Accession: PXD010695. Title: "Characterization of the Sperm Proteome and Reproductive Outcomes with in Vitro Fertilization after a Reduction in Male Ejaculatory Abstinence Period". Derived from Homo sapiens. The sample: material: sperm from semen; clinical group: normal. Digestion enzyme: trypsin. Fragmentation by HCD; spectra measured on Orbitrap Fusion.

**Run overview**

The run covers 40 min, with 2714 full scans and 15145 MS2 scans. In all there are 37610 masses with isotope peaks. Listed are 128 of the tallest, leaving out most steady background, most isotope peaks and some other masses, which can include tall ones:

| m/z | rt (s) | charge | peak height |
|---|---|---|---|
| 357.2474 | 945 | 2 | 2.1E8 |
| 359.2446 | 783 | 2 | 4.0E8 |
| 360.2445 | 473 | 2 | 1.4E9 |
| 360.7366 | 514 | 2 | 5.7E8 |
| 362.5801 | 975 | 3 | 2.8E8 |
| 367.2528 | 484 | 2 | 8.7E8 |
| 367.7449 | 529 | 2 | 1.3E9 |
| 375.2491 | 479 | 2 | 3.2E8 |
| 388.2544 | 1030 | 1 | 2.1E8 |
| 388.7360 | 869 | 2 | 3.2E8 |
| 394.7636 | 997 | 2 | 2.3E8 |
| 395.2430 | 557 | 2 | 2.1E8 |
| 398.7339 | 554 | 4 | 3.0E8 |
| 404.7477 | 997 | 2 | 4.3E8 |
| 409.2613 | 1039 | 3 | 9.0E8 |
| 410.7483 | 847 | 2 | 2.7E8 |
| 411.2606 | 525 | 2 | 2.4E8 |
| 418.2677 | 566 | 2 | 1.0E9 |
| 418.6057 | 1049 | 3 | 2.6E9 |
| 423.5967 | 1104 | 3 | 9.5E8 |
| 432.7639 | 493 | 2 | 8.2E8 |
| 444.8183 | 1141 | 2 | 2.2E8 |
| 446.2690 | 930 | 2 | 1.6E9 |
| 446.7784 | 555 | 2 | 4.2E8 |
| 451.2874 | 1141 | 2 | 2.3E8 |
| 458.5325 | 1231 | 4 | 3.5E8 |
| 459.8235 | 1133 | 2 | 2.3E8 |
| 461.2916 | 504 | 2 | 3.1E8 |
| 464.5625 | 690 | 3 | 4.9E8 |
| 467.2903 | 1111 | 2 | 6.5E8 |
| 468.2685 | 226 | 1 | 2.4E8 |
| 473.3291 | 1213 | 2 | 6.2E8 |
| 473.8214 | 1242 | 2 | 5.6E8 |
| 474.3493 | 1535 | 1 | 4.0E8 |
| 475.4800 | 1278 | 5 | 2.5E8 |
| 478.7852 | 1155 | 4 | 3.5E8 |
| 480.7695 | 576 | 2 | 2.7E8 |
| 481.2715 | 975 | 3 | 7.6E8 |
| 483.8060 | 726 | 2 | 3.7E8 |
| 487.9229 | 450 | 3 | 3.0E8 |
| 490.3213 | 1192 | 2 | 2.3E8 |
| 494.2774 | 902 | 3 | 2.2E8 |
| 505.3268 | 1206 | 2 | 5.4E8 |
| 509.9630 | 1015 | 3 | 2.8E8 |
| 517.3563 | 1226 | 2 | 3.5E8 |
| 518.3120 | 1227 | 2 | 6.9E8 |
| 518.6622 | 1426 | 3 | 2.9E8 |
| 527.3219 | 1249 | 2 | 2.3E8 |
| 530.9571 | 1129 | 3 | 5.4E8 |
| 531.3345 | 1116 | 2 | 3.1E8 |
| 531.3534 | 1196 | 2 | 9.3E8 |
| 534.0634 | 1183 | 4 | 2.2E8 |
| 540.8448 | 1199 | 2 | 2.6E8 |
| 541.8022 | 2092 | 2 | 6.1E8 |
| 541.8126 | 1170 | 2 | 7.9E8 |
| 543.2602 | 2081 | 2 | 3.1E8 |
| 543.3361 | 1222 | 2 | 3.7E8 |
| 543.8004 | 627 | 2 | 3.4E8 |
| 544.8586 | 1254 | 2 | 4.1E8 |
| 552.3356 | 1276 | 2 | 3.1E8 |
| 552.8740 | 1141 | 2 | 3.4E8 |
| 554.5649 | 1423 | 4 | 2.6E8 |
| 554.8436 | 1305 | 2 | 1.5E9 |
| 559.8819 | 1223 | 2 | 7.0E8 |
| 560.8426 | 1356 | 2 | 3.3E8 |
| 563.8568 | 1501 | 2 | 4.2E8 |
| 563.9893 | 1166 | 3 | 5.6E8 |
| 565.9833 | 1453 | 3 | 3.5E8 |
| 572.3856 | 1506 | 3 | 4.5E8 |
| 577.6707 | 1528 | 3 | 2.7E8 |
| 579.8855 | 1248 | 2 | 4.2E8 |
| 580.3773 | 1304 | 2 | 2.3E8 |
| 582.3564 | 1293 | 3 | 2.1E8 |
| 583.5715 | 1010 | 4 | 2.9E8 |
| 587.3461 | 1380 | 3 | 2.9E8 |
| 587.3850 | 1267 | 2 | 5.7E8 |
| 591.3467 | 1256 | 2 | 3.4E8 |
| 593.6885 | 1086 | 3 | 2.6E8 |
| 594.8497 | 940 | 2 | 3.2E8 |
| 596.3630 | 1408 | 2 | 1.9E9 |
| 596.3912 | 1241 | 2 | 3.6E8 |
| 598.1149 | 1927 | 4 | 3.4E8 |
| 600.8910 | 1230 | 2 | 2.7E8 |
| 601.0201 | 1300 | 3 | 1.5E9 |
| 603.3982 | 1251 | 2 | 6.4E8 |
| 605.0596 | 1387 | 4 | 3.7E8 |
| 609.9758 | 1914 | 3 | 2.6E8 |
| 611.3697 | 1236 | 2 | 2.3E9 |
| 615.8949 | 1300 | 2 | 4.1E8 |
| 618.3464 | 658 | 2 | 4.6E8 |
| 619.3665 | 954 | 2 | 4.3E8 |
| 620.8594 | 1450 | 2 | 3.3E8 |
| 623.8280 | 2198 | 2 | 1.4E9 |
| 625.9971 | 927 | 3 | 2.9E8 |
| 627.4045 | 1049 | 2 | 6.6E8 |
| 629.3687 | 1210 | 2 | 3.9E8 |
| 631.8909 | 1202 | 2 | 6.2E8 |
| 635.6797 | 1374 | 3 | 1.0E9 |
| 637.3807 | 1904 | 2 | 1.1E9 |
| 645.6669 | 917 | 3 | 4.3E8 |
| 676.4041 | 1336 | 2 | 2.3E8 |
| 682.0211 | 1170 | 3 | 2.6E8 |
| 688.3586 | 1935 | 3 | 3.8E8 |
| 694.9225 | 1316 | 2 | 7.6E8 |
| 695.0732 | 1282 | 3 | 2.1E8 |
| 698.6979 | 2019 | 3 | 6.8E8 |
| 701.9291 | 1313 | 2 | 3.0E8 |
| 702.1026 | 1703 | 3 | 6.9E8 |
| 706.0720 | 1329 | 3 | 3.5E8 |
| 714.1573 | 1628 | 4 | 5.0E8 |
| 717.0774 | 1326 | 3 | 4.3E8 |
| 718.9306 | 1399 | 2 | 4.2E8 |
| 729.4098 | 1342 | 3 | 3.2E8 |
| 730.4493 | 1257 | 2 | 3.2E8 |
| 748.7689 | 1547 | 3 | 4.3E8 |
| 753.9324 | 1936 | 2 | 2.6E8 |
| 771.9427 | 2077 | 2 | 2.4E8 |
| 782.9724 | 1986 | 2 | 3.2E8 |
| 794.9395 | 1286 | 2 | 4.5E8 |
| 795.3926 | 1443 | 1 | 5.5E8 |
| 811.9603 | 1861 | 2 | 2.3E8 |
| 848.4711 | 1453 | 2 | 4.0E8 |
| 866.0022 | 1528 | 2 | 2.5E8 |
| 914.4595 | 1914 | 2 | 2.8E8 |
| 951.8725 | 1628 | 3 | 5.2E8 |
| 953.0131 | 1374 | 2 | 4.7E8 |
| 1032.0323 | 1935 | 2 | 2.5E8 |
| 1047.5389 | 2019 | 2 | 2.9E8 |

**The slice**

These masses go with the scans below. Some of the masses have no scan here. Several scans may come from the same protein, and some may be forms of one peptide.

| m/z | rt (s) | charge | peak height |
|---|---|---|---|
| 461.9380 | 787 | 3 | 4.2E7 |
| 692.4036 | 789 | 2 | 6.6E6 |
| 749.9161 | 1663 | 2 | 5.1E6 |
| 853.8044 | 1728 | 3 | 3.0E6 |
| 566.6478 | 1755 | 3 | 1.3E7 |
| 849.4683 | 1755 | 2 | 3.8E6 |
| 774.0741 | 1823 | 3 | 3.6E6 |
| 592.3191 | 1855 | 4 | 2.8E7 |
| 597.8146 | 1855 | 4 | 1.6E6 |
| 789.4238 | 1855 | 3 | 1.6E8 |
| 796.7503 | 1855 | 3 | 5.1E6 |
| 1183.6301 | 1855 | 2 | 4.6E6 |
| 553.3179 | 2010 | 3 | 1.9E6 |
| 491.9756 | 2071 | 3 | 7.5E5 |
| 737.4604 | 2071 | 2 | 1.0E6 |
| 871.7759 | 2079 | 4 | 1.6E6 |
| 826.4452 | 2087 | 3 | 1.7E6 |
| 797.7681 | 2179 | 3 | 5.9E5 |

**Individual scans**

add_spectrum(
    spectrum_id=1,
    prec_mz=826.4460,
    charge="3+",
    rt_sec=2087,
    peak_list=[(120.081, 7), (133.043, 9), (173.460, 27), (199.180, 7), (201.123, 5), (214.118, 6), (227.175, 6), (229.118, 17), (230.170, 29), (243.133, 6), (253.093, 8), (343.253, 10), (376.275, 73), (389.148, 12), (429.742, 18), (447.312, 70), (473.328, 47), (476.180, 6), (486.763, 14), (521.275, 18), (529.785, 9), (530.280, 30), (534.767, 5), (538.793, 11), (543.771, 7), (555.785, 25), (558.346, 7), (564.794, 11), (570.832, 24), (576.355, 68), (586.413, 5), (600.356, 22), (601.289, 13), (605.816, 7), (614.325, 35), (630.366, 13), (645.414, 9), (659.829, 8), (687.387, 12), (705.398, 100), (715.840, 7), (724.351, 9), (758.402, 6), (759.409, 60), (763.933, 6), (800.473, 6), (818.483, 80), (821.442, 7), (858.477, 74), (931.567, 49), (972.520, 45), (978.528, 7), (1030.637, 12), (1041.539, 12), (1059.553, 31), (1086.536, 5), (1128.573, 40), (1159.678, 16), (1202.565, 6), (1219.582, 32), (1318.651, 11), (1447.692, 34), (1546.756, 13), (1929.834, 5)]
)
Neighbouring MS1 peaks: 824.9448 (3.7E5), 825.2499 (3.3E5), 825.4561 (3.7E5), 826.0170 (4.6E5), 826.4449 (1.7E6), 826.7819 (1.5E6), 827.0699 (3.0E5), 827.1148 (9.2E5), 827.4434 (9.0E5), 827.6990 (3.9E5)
Fragment annotation: 133.043 imm. C(cam), 199.180 internal LL-28, 201.123 internal EV-28, 214.118 internal VN, 227.175 internal LL, 229.118 internal EV, 230.170 cleaved tag, 243.133 internal LE, 343.253 b1, 376.275 y1, 389.148 internal C[Carbamidomethyl]VE, 447.312 y2, 473.328 a3, 476.180 internal SC[Carbamidomethyl]VE, 558.346 y3-18, 576.355 y3, 630.366 b4, 687.387 y4-18, 705.398 y4, 759.409 b5, 800.473 y5-18, 818.483 y5, 858.477 b6, 931.567 y6, 972.520 b7, 1030.637 y7, 1041.539 b8-18, 1059.553 b8, 1159.678 y8, 1202.565 b9-17, 1219.582 b9, 1318.651 b10, 1447.692 b11, 1546.756 b12
Proposed sequence: [TMT6plex]-LTGEEVNSC[Carbamidomethyl]VEVLLEEAK[TMT6plex] (firm)

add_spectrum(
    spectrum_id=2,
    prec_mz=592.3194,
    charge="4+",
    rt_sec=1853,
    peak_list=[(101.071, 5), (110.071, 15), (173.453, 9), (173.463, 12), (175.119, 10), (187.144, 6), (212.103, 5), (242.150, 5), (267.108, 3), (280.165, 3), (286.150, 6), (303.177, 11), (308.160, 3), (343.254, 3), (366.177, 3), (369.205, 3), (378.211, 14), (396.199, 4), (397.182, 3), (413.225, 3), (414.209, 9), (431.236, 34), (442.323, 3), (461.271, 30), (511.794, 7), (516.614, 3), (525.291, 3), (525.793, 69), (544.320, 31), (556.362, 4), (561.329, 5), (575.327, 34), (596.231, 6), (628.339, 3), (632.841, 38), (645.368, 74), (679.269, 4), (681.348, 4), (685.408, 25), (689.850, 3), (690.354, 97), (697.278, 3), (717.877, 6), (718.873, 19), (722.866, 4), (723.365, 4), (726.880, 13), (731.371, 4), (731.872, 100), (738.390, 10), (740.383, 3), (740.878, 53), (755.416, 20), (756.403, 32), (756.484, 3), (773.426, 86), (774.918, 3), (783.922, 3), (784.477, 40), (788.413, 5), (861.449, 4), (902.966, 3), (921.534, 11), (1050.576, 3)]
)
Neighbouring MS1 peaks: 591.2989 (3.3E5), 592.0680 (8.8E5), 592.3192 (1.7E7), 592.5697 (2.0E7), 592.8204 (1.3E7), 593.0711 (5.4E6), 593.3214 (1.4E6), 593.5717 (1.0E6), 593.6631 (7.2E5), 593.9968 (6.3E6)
Fragment annotation: 101.071 imm. Q, 110.071 imm. H, 175.119 y1, 242.150 internal IQ, 267.108 internal HE, 286.150 y2-17, 303.177 y2, 343.254 b1, 366.177 internal EVH, 378.211 y6-18(2+), 413.225 y3-18, 414.209 y3-17, 431.236 y3, 442.323 b2, 461.271 b6(2+), 525.793 b7(2+), 544.320 y4, 556.362 b3, 575.327 b8(2+), 628.339 y5-17, 632.841 b9(2+), 645.368 y5, 681.348 b10-18(2+), 685.408 b4, 690.354 b10(2+), 723.365 y12(2+), 731.872 b11-18(2+), 740.878 b11(2+), 755.416 y6-18, 756.403 y6-17, 756.484 a5, 773.426 y6, 784.477 b5, 788.413 b12-18(2+), 861.449 b13(2+), 902.966 b14-18(2+), 921.534 b6, 1050.576 b7
Proposed sequence: [TMT6plex]-LVNEVHEVDDTIQTLQQR (firm)

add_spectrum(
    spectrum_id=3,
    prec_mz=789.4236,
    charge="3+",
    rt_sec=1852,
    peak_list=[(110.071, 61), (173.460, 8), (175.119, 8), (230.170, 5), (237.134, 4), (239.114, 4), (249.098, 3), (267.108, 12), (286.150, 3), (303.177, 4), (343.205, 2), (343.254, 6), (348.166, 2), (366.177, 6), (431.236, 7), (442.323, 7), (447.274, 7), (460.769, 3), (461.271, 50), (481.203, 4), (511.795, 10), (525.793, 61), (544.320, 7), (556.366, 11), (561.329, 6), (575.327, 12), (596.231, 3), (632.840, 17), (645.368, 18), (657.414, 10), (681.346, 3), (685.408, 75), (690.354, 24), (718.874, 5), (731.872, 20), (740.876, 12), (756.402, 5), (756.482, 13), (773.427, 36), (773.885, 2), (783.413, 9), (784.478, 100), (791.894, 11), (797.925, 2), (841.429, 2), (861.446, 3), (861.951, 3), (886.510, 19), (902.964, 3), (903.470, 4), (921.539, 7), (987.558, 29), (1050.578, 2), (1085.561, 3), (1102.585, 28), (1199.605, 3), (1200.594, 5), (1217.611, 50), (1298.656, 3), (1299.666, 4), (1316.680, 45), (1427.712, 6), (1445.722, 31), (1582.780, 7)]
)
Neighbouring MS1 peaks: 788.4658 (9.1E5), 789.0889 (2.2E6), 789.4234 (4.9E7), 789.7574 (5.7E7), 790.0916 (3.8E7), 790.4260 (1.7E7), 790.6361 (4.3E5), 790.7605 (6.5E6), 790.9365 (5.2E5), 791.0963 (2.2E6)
Same neutral mass as scan 2, in a different charge state and at about the same time. Shared peaks include scan 2's b11(2+), b13(2+), y1, y2, y3, y4, y5 and y6.
Fragment annotation: 110.071 imm. H, 175.119 y1, 230.170 cleaved tag, 237.134 internal VH, 239.114 internal HE-28, 249.098 internal HE-18, 267.108 internal HE, 286.150 y2-17, 303.177 y2, 343.254 b1, 348.166 internal EVH-18, 366.177 internal EVH, 431.236 y3, 442.323 b2, 461.271 b6(2+), 481.203 internal HEVD, 525.793 b7(2+), 544.320 y4, 556.366 b3, 575.327 b8(2+), 632.840 b9(2+), 645.368 y5, 657.414 a4, 681.346 b10-18(2+), 685.408 b4, 690.354 b10(2+), 731.872 b11-18(2+), 740.876 b11(2+), 756.402 y6-17, 756.482 a5, 773.427 y6, 783.413 precursor-18(3+), 784.478 b5, 791.894 y13(2+), 841.429 y14(2+), 861.446 b13(2+), 861.951 b13(2+) M+1, 886.510 y7, 902.964 b14-18(2+), 903.470 b14-18(2+) M+1, 921.539 b6, 987.558 y8, 1050.578 b7, 1085.561 y9-17, 1102.585 y9, 1199.605 y10-18, 1200.594 y10-17, 1217.611 y10, 1316.680 y11, 1427.712 y12-18, 1445.722 y12, 1582.780 y13
Proposed sequence: [TMT6plex]-LVNEVHEVDDTIQTLQQR (firm)

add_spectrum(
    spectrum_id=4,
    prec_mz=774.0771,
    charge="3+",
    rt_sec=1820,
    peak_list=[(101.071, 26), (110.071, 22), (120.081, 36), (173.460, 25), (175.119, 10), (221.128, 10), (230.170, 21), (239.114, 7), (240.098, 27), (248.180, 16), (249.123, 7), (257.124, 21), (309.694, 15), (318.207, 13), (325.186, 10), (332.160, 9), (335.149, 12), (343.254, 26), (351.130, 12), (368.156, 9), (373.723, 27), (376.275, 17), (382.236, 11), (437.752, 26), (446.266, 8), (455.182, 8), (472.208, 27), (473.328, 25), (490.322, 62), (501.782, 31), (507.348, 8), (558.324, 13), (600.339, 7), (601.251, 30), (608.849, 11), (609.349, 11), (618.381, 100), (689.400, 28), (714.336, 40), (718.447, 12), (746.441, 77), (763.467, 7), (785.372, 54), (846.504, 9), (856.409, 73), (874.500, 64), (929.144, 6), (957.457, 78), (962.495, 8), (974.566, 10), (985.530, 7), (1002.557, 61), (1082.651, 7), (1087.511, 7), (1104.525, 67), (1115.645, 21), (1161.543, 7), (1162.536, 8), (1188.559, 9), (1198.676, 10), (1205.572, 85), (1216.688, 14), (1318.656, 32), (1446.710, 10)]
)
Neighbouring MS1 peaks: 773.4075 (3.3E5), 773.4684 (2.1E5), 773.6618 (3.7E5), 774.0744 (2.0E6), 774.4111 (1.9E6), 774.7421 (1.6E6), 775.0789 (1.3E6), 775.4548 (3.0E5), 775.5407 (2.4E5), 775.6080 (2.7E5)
Fragment annotation: 101.071 imm. Q, 110.071 imm. H, 120.081 imm. F, 175.119 y1, 221.128 internal TF-28, 230.170 cleaved tag, 249.123 internal TF, 257.124 internal QQ, 335.149 y2, 343.254 b1, 455.182 y3-17, 472.208 y3, 490.322 b2, 601.251 y4, 618.381 b3, 714.336 y5, 718.447 a4, 746.441 b4, 785.372 y6, 846.504 a5, 856.409 y7, 874.500 b5, 957.457 y8, 974.566 a6, 985.530 b6-17, 1002.557 b6, 1104.525 y9, 1115.645 b7, 1198.676 b8-18, 1205.572 y10, 1216.688 b8, 1318.656 y11, 1446.710 y12
Proposed sequence: [TMT6plex]-LFQQQQLTFTAALEHC[Carbamidomethyl]R (firm)

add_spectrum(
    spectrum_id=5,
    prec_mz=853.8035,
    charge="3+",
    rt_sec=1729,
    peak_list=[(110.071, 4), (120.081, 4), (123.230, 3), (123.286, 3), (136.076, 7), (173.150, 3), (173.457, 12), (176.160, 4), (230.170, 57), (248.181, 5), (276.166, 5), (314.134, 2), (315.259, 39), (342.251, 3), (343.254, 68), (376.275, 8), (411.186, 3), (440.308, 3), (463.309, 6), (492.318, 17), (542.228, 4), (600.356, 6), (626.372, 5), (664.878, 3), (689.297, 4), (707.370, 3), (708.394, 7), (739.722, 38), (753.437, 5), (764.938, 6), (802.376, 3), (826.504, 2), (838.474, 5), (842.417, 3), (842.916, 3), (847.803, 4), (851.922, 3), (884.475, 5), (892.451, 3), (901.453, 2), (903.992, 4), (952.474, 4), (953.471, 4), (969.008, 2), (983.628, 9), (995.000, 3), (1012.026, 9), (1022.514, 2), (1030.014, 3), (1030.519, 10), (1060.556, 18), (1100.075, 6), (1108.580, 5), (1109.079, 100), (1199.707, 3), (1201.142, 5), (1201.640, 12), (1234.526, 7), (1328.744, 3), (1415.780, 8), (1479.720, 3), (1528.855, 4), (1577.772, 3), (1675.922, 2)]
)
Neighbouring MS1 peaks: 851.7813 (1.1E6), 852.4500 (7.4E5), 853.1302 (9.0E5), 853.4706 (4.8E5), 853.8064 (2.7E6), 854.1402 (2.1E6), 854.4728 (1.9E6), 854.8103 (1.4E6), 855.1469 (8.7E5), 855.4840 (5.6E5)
Fragment annotation: 120.081 imm. F, 136.076 imm. Y, 230.170 cleaved tag, 314.134 internal PSE, 315.259 a1, 343.254 b1, 376.275 y1, 411.186 internal PPSE, 440.308 b2, 463.309 y2, 492.318 y4(2+), 542.228 internal PPSEM, 600.356 y6(2+), 626.372 y3, 664.878 y7(2+), 689.297 internal PPSEMF, 707.370 y14(3+), 708.394 y8(2+), 739.722 y15(3+), 753.437 b5, 764.938 y9(2+), 838.474 y10(2+), 847.803 precursor-18(3+), 884.475 b6, 903.992 y11(2+), 983.628 y4, 1012.026 y13(2+), 1060.556 y14(2+), 1100.075 y15-18(2+), 1109.079 y15(2+), 1199.707 y6, 1328.744 y7, 1415.780 y8, 1528.855 y9, 1675.922 y10
Proposed sequence: [TMT6plex]-IPPSEMFLSETDK[TMT6plex]YSK[TMT6plex] (firm)

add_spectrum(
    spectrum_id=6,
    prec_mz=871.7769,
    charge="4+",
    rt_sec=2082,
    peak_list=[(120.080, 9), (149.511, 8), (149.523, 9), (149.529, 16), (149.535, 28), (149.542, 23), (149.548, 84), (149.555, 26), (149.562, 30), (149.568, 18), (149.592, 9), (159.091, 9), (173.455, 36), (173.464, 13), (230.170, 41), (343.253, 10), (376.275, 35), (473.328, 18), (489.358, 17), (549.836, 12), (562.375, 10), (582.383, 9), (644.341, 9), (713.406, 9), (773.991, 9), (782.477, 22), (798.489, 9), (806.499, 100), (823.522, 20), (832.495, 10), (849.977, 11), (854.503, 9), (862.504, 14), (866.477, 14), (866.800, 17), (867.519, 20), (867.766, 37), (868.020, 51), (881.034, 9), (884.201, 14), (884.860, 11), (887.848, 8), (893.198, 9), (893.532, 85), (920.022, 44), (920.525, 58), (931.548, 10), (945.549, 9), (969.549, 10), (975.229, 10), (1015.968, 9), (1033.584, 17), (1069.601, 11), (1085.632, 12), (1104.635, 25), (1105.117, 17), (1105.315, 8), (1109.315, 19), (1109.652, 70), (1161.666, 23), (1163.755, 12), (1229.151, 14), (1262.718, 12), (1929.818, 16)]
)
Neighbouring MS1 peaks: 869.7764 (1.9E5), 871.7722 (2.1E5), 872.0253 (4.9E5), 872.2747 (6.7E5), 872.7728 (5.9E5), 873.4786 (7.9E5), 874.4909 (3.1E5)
Fragment annotation: 120.080 imm. F, 230.170 cleaved tag, 376.275 y1, 549.836 b5(2+), 562.375 y3, 582.383 y6(2+), 773.991 y10(2+), 806.499 y5, 823.522 y11(2+), 862.504 b11(2+), 867.519 precursor-17(4+), 867.766 precursor-17(4+) M+1, 868.020 precursor-17(4+) M+2, 881.034 y12(2+), 893.532 b18(3+), 920.022 b12(2+), 920.525 b12(2+) M+1, 945.549 y13(2+), 969.549 b13(2+), 1033.584 b14(2+), 1104.635 b16(2+), 1163.755 y6
Proposed sequence: [TMT6plex]-EK[TMT6plex]RPEAAQLLEDVQAALK[TMT6plex]PFSVK[TMT6plex] (firm)

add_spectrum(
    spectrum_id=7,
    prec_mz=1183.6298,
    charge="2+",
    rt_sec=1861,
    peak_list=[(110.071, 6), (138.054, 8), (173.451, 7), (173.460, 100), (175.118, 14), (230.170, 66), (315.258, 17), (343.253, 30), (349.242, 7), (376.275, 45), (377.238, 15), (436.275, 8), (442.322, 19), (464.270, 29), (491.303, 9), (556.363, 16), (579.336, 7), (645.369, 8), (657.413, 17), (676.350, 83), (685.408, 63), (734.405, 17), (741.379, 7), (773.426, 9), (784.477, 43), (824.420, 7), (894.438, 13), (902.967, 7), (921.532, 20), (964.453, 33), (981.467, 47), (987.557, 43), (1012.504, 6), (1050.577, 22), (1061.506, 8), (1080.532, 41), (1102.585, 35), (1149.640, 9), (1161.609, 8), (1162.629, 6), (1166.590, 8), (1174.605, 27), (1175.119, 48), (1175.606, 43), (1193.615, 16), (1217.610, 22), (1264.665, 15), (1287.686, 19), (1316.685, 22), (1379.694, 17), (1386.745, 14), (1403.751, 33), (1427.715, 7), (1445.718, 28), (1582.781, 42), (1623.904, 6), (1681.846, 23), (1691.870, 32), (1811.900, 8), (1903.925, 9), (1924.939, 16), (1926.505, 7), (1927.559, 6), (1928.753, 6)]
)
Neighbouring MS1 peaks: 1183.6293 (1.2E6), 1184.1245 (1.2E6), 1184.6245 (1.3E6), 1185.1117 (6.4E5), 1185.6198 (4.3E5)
The same neutral mass as scan 2, at another charge and at about the same time. The peaks in common include that scan's b3, b4, b5, b6, b7, y1, y5 and y6.
Fragment annotation: 110.071 imm. H, 175.118 y1, 230.170 cleaved tag, 315.258 a1, 343.253 b1, 442.322 b2, 556.363 b3, 645.369 y5, 657.413 a4, 685.408 b4, 773.426 y6, 784.477 b5, 902.967 b14-18(2+), 921.532 b6, 987.557 y8, 1012.504 y17(2+), 1050.577 b7, 1102.585 y9, 1149.640 b8, 1175.119 precursor-17(2+), 1217.610 y10, 1264.665 b9, 1316.685 y11, 1379.694 b10, 1427.715 y12-18, 1445.718 y12, 1582.781 y13, 1681.846 y14, 1924.939 y16
Proposed sequence: [TMT6plex]-LVNEVHEVDDTIQTLQQR (firm)

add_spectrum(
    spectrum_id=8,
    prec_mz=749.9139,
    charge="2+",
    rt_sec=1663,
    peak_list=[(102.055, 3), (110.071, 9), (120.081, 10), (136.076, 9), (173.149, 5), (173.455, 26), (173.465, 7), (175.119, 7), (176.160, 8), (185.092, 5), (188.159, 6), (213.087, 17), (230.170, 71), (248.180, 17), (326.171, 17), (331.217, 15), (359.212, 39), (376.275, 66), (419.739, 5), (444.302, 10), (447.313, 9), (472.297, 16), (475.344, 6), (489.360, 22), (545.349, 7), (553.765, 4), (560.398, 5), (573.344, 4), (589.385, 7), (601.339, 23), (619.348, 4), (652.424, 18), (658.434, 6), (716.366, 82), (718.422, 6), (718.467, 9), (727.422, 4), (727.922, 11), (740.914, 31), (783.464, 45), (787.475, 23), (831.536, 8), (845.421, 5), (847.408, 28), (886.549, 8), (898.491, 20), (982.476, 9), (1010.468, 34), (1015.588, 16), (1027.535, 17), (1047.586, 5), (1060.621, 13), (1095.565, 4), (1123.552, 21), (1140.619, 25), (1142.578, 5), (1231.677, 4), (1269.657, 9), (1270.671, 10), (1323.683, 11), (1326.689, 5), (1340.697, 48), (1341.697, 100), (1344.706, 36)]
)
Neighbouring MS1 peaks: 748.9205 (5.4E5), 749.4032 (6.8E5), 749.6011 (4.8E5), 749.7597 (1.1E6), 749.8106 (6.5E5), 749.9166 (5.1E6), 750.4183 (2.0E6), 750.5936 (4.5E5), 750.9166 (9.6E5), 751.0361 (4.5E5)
Fragment annotation: 102.055 imm. E, 136.076 imm. Y, 230.170 cleaved tag, 331.217 a1, 359.212 b1, 376.275 y1, 444.302 a2, 472.297 b2, 489.360 y2, 573.344 a3, 601.339 b3, 652.424 y3, 716.366 b4, 740.914 precursor-18(2+), 783.464 y4, 847.408 b5, 898.491 y5, 982.476 a6, 1010.468 b6, 1027.535 y6, 1095.565 a7, 1123.552 b7, 1140.619 y7
Proposed sequence: [TMT6plex]-ELEDMYLK[TMT6plex] (firm)

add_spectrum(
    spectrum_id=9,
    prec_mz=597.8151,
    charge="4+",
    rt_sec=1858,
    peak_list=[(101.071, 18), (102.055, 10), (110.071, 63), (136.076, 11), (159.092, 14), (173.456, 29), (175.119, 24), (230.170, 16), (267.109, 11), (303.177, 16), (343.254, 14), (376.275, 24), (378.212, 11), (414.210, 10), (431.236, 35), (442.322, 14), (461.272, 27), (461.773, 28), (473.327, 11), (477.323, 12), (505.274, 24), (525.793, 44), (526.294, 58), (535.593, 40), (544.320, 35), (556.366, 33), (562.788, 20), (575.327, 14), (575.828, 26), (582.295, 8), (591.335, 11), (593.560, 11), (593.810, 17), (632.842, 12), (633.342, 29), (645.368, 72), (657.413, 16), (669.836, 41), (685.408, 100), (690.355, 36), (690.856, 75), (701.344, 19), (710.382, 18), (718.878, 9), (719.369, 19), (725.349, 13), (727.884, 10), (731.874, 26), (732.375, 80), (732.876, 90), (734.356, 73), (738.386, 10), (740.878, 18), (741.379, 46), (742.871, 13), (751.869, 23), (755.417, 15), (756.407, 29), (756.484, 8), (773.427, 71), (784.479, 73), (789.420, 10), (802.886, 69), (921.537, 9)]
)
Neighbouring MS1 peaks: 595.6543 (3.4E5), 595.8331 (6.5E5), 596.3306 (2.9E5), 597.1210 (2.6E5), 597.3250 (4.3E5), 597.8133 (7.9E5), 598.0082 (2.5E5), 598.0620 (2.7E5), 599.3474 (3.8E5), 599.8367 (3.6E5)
Relative to scan 3, this peptide measures about 21.98 Da heavier. Shared peaks include that scan's b8(2+), b9(2+), y1, y2, y3, y4, y5 and y6. Shifted by that mass, divided by the ion's charge: scan 3's b10(2+) to 701.344, b11(2+) to 751.869, y13(2+) to 802.886.
Fragment annotation: 101.071 imm. Q, 102.055 imm. E, 110.071 imm. H, 175.119 y1, 230.170 cleaved tag, 267.109 internal HE, 303.177 y2, 343.254 b1, 378.212 y6-18(2+), 414.210 y3-17, 431.236 y3, 442.322 b2, 461.272 b6(2+), 461.773 b6(2+) M+1, 525.793 b7(2+), 526.294 b7(2+) M+1, 535.593 y13(3+), 544.320 y4, 556.366 b3, 562.788 y9(2+), 575.327 b8(2+), 593.560 precursor-17(4+), 593.810 precursor-17(4+) M+1, 632.842 b9(2+), 645.368 y5, 657.413 a4, 669.836 y11(2+), 685.408 b4, 701.344 b10(2+), 725.349 y12-18(2+), 734.356 y12(2+), 742.871 b11-18(2+), 751.869 b11(2+), 755.417 y6-18, 756.407 y6-17, 756.484 a5, 773.427 y6, 784.479 b5, 802.886 y13(2+), 921.537 b6
Proposed sequence: [TMT6plex]-LVNEVHEVDDTIQTLQQR + a sodium ion in place of a proton (+21.982 Da) (site open) (good)

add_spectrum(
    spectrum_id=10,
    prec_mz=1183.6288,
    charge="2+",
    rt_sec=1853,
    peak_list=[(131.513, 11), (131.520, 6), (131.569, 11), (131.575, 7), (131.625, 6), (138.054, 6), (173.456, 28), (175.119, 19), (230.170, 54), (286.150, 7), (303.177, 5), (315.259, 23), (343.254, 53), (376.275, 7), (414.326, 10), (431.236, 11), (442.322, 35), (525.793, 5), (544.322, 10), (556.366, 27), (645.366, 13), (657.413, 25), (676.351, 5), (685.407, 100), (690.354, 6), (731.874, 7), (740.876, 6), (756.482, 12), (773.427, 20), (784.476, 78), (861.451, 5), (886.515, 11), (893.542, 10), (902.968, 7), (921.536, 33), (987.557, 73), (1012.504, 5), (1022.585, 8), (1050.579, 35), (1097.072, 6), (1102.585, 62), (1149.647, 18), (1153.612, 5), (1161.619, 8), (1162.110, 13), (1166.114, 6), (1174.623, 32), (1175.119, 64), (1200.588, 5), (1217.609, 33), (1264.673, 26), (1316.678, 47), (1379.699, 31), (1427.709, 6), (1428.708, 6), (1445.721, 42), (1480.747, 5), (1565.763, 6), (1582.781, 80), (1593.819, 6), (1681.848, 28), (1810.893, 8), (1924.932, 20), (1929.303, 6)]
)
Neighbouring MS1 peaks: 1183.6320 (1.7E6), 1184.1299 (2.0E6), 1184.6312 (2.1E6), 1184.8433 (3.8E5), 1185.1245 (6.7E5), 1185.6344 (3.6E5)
The same precursor as scan 7 and at about the same time. Shared peaks include scan 7's y9, y10, y11, y12, y13, y14, y16 and y17(2+).
Fragment annotation: 175.119 y1, 230.170 cleaved tag, 286.150 y2-17, 303.177 y2, 315.259 a1, 343.254 b1, 414.326 a2, 431.236 y3, 442.322 b2, 544.322 y4, 556.366 b3, 645.366 y5, 657.413 a4, 685.407 b4, 690.354 b10(2+), 731.874 b11-18(2+), 740.876 b11(2+), 756.482 a5, 773.427 y6, 784.476 b5, 861.451 b13(2+), 886.515 y7, 893.542 a6, 902.968 b14-18(2+), 921.536 b6, 987.557 y8, 1012.504 y17(2+), 1022.585 a7, 1050.579 b7, 1102.585 y9, 1149.647 b8, 1174.623 precursor-18(2+), 1175.119 precursor-17(2+), 1200.588 y10-17, 1217.609 y10, 1264.673 b9, 1316.678 y11, 1379.699 b10, 1427.709 y12-18, 1428.708 y12-18 M+1, 1445.721 y12, 1480.747 b11, 1565.763 y13-17, 1582.781 y13, 1593.819 b12, 1681.848 y14, 1810.893 y15, 1924.932 y16
Proposed sequence: [TMT6plex]-LVNEVHEVDDTIQTLQQR (firm)

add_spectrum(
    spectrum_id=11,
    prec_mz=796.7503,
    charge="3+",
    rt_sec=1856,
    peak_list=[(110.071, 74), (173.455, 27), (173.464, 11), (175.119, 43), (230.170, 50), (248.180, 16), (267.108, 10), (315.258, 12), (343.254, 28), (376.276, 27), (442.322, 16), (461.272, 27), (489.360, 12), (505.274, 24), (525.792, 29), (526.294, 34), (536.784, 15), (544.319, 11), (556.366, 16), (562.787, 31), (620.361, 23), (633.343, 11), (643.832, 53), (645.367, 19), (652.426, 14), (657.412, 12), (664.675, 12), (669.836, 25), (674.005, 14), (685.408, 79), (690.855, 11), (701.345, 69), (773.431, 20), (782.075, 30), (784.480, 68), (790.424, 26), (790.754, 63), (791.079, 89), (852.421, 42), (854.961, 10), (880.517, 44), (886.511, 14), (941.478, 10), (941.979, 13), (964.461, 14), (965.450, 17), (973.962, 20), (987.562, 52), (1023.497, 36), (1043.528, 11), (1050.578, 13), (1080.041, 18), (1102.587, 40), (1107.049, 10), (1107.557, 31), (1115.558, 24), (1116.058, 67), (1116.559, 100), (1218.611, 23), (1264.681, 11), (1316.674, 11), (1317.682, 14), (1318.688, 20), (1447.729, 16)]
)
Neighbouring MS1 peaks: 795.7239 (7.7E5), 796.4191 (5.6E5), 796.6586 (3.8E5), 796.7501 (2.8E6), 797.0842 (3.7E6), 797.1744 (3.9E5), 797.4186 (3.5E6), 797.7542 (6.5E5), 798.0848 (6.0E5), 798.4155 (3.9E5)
The same neutral mass as scan 9, in a different charge state and at about the same time. Shared peaks include scan 9's b7(2+), b10(2+), y1, y4, y5, y6, y9(2+) and y11(2+).
Fragment annotation: 110.071 imm. H, 175.119 y1, 230.170 cleaved tag, 267.108 internal HE, 315.258 a1, 343.254 b1, 442.322 b2, 461.272 b6(2+), 525.792 b7(2+), 526.294 b7(2+) M+1, 544.319 y4, 556.366 b3, 562.787 y9(2+), 645.367 y5, 657.412 a4, 669.836 y11(2+), 685.408 b4, 701.345 b10(2+), 773.431 y6, 784.480 b5, 791.079 precursor-17(3+), 852.421 y14(2+), 886.511 y7, 965.450 y16-17(2+), 973.962 y16(2+), 987.562 y8, 1023.497 y17(2+), 1043.528 b16(2+), 1050.578 b7, 1107.557 b17(2+), 1264.681 b9
Proposed sequence: [TMT6plex]-LVNEVHEVDDTIQTLQQR, carrying a sodium ion in place of a proton (+21.982 Da) at an undetermined site (good)

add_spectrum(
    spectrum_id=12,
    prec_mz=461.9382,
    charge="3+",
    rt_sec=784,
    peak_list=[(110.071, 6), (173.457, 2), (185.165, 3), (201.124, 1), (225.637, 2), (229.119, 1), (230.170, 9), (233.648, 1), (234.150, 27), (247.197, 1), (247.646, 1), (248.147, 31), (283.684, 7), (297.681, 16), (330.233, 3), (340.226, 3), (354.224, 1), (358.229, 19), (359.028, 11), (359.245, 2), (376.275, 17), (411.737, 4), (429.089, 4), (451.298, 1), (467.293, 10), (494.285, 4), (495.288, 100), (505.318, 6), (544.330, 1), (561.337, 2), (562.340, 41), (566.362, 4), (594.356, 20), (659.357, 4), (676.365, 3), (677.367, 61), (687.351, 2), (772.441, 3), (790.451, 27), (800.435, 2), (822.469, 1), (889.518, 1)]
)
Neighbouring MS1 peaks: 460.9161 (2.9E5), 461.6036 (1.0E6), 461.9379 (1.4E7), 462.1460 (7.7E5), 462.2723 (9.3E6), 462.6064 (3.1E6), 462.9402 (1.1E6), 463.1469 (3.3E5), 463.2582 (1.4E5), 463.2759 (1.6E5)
Fragment annotation: 110.071 imm. H, 201.124 internal ID-28, 229.119 internal ID, 230.170 cleaved tag, 248.147 b2(2+), 297.681 b3(2+), 330.233 a1, 354.224 b4(2+), 358.229 b1, 359.245 y1-17, 376.275 y1, 411.737 b5(2+), 467.293 a2, 495.288 b2, 505.318 y2, 544.330 y3-18, 562.340 y3, 566.362 a3, 594.356 b3, 659.357 y4-18, 677.367 y4, 772.441 y5-18, 790.451 y5, 822.469 b5, 889.518 y6
Proposed sequence: [TMT6plex]-QHVIDGEK[TMT6plex] (firm)

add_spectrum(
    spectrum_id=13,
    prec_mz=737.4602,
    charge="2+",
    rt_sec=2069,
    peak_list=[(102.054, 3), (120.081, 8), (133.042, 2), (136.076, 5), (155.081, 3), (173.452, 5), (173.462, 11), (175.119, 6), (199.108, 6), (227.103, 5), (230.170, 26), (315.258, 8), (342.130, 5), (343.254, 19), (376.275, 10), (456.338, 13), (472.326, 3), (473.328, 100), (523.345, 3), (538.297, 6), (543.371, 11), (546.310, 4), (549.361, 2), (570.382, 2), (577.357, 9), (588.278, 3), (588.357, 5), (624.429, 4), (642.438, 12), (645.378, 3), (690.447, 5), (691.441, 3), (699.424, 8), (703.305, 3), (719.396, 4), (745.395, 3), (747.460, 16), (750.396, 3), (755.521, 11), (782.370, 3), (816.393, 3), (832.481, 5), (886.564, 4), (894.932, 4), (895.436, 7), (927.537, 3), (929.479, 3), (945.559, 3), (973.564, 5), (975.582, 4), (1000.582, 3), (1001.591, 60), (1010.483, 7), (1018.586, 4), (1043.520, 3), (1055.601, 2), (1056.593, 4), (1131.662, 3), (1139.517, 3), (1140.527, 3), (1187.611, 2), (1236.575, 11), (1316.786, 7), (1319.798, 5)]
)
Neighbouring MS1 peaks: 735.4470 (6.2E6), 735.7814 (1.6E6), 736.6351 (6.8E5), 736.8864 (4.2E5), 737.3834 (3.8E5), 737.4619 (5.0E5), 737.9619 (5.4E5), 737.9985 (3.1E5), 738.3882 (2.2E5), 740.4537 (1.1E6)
Fragment annotation: 230.170 cleaved tag, 315.258 a1, 343.254 b1, 376.275 y1, 456.338 b2, 473.328 y2, 543.371 b3, 588.357 y3, 624.429 b4-18, 642.438 b4, 719.396 y4, 755.521 b5, 832.481 y5, 886.564 b6, 1001.591 b7, 1018.586 y7, 1131.662 y8
Proposed sequence: [TMT6plex]-LLSVLMDPK[TMT6plex] (firm)

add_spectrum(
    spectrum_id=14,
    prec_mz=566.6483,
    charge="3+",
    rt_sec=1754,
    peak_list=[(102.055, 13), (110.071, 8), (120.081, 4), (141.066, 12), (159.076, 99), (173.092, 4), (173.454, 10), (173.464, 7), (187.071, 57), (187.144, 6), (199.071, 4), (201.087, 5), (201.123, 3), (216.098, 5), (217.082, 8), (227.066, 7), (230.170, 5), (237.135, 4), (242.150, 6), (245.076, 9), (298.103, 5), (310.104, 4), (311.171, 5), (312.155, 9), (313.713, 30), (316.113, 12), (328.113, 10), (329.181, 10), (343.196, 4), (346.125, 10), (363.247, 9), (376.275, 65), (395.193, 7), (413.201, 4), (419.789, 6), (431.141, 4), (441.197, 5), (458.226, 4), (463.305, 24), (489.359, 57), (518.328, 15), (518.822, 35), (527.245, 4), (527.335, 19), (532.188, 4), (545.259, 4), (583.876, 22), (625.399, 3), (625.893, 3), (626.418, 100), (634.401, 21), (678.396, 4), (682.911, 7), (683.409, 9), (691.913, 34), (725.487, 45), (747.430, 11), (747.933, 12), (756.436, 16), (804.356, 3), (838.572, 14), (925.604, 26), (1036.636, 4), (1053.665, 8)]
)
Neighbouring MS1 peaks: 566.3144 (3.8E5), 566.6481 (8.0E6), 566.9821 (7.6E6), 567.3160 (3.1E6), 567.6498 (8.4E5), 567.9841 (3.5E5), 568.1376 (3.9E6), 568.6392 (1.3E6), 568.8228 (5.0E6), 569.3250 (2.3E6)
Fragment annotation: 102.055 imm. E, 110.071 imm. H, 159.076 a2, 173.092 internal AE-28, 187.071 b2, 199.071 internal DT-18, 201.087 internal AE, 201.123 internal SL, 216.098 internal QS, 217.082 internal DT, 227.066 internal ED-18, 230.170 cleaved tag, 237.135 internal VH, 242.150 internal LQ, 245.076 internal ED, 298.103 b3-18, 311.171 internal LQS-18, 313.713 y3(2+), 316.113 b3, 328.113 internal EDT-18, 329.181 internal LQS, 343.196 internal TLQ, 346.125 internal EDT, 363.247 y4(2+), 376.275 y1, 419.789 y5(2+), 431.141 b4, 458.226 internal DTLQ, 463.305 y6(2+), 489.359 y2, 518.328 y7-18(2+), 518.822 y7-17(2+), 527.335 y7(2+), 532.188 b5, 583.876 y8(2+), 625.399 y9-18(2+), 625.893 y9-17(2+), 626.418 y3, 634.401 y9(2+), 682.911 y10-18(2+), 683.409 y10-18(2+) M+1, 691.913 y10(2+), 725.487 y4, 747.430 y11-18(2+), 747.933 y11-18(2+) M+1, 756.436 y11(2+), 838.572 y5, 925.604 y6, 1036.636 y7-17, 1053.665 y7
Proposed sequence: DAEDTLQSLVHIK[TMT6plex] (firm)

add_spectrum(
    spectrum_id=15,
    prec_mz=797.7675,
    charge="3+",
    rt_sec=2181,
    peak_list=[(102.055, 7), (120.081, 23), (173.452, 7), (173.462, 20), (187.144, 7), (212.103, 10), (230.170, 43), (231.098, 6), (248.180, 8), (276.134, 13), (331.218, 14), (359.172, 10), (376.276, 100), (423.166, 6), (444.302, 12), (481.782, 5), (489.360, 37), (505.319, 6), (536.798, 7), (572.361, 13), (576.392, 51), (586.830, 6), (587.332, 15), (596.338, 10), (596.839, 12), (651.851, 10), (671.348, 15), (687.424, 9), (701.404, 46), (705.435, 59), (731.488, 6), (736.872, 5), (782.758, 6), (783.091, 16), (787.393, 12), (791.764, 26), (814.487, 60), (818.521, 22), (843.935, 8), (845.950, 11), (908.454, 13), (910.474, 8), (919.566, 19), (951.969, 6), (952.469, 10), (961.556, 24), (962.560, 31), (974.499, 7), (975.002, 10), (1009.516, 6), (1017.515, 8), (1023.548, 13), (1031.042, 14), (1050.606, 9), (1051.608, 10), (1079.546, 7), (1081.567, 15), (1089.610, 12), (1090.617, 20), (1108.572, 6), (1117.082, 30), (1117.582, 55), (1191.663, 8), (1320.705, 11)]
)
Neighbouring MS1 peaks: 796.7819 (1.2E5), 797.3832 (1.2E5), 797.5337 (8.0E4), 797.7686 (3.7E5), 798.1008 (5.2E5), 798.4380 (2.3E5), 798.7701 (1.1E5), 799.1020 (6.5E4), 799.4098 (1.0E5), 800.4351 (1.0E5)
Fragment annotation: 102.055 imm. E, 120.081 imm. F, 230.170 cleaved tag, 276.134 internal FQ, 331.218 b1, 376.276 y1, 444.302 b2, 489.360 y2, 572.361 b3, 576.392 y3, 687.424 y4-18, 701.404 b4, 705.435 y4, 791.764 precursor-18(3+), 814.487 b5, 818.521 y5, 845.950 y12(2+), 910.474 y13(2+), 919.566 y6, 961.556 b6, 974.499 y14(2+), 975.002 y14(2+) M+1, 1031.042 y15(2+), 1050.606 y7, 1051.608 y7 M+1, 1089.610 b7
Proposed sequence: [TMT6plex]-TLQEIFQTEMTIESIK[TMT6plex], carrying a sodium ion in place of a proton (+21.982 Da) at an undetermined site (good)

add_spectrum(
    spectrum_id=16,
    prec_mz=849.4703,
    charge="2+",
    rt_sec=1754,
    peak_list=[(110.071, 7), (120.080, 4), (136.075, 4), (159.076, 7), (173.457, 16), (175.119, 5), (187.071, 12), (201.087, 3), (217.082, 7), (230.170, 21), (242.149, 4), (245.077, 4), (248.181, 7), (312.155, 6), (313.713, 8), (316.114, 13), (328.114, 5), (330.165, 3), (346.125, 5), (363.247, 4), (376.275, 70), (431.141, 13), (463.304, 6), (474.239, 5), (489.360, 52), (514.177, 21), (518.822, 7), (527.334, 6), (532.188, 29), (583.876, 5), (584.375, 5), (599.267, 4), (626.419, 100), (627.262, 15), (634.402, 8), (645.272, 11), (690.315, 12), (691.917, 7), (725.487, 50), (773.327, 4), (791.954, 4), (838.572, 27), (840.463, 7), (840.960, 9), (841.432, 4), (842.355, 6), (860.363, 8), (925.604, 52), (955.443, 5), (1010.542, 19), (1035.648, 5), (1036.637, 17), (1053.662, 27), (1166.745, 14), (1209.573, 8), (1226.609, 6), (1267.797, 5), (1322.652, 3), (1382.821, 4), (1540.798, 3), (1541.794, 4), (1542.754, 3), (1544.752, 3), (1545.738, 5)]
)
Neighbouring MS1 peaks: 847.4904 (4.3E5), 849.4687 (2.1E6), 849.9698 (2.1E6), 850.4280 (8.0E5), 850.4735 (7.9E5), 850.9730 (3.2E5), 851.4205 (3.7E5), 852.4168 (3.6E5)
Same neutral mass as scan 14, in a different charge state and at about the same time. The peaks in common include scan 14's y5, y6, y6(2+), y7, y7(2+), y8(2+), y9(2+) and y10(2+).
Fragment annotation: 110.071 imm. H, 159.076 a2, 187.071 b2, 201.087 internal AE, 217.082 internal DT, 230.170 cleaved tag, 242.149 internal LQ, 245.077 internal ED, 312.155 internal DTL-18, 316.114 b3, 328.114 internal EDT-18, 330.165 internal DTL, 346.125 internal EDT, 376.275 y1, 431.141 b4, 463.304 y6(2+), 489.360 y2, 514.177 b5-18, 518.822 y7-17(2+), 527.334 y7(2+), 532.188 b5, 583.876 y8(2+), 584.375 y8(2+) M+1, 626.419 y3, 627.262 b6-18, 634.402 y9(2+), 645.272 b6, 691.917 y10(2+), 725.487 y4, 773.327 b7, 791.954 y12(2+), 838.572 y5, 840.463 precursor-18(2+), 840.960 precursor-17(2+), 842.355 b8-18, 860.363 b8, 925.604 y6, 955.443 b9-18, 1035.648 y7-18, 1036.637 y7-17, 1053.662 y7, 1166.745 y8, 1209.573 b11, 1267.797 y9, 1322.652 b12, 1382.821 y10
Proposed sequence: DAEDTLQSLVHIK[TMT6plex] (firm)

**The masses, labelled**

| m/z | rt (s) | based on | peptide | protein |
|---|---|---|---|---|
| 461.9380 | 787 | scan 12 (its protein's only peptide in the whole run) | [TMT6plex]-QHVIDGEK[TMT6plex] | PA2G4 (rests on one peptide) |
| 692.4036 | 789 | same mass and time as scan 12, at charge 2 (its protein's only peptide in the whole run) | [TMT6plex]-QHVIDGEK[TMT6plex] | PA2G4 (rests on one peptide) |
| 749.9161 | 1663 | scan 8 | [TMT6plex]-ELEDMYLK[TMT6plex] | SWAP70 |
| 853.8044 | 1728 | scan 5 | [TMT6plex]-IPPSEMFLSETDK[TMT6plex]YSK[TMT6plex] | CARS1 |
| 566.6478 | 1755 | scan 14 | DAEDTLQSLVHIK[TMT6plex] | TEKT3 |
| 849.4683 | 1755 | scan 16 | DAEDTLQSLVHIK[TMT6plex] | TEKT3 |
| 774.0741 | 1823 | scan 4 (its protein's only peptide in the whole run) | [TMT6plex]-LFQQQQLTFTAALEHC[Carbamidomethyl]R | SPACA9 (rests on one peptide) |
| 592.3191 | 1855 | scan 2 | [TMT6plex]-LVNEVHEVDDTIQTLQQR | TEKT3 |
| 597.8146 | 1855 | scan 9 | [TMT6plex]-LVNEVHEVDDTIQTLQQR and a sodium ion in place of a proton (+21.982 Da), position not fixed by the fragments | TEKT3 |
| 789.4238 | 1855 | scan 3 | [TMT6plex]-LVNEVHEVDDTIQTLQQR | TEKT3 |
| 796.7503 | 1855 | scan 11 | [TMT6plex]-LVNEVHEVDDTIQTLQQR, carrying a sodium ion in place of a proton (+21.982 Da) at an undetermined site | TEKT3 |
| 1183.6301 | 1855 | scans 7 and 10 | [TMT6plex]-LVNEVHEVDDTIQTLQQR | TEKT3 |
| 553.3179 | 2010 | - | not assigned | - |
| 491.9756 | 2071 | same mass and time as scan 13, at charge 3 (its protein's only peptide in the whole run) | [TMT6plex]-LLSVLMDPK[TMT6plex] | ARHGAP26 (rests on one peptide) |
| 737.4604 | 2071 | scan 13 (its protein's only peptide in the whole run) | [TMT6plex]-LLSVLMDPK[TMT6plex] | ARHGAP26 (rests on one peptide) |
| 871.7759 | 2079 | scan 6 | [TMT6plex]-EK[TMT6plex]RPEAAQLLEDVQAALK[TMT6plex]PFSVK[TMT6plex] | CARS1 |
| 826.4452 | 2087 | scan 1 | [TMT6plex]-LTGEEVNSC[Carbamidomethyl]VEVLLEEAK[TMT6plex] | CARS1 |
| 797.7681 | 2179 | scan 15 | [TMT6plex]-TLQEIFQTEMTIESIK[TMT6plex] plus a sodium ion in place of a proton (+21.982 Da), site not determined | TEKT3 |

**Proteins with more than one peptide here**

- Scans 1, 5 and 6: 3 peptides of Cysteine--tRNA ligase, cytoplasmic (CARS1, P49589). These scans cover residues 117-139, 174-191 and 685-700 of its 748 residues.
- Scans 2, 3, 7, 9, 10, 11, 14, 15 and 16: 3 peptides of Tektin-3 (TEKT3, Q9BXF9). These scans cover residues 368-383, 420-437 and 440-452 of its 490 residues.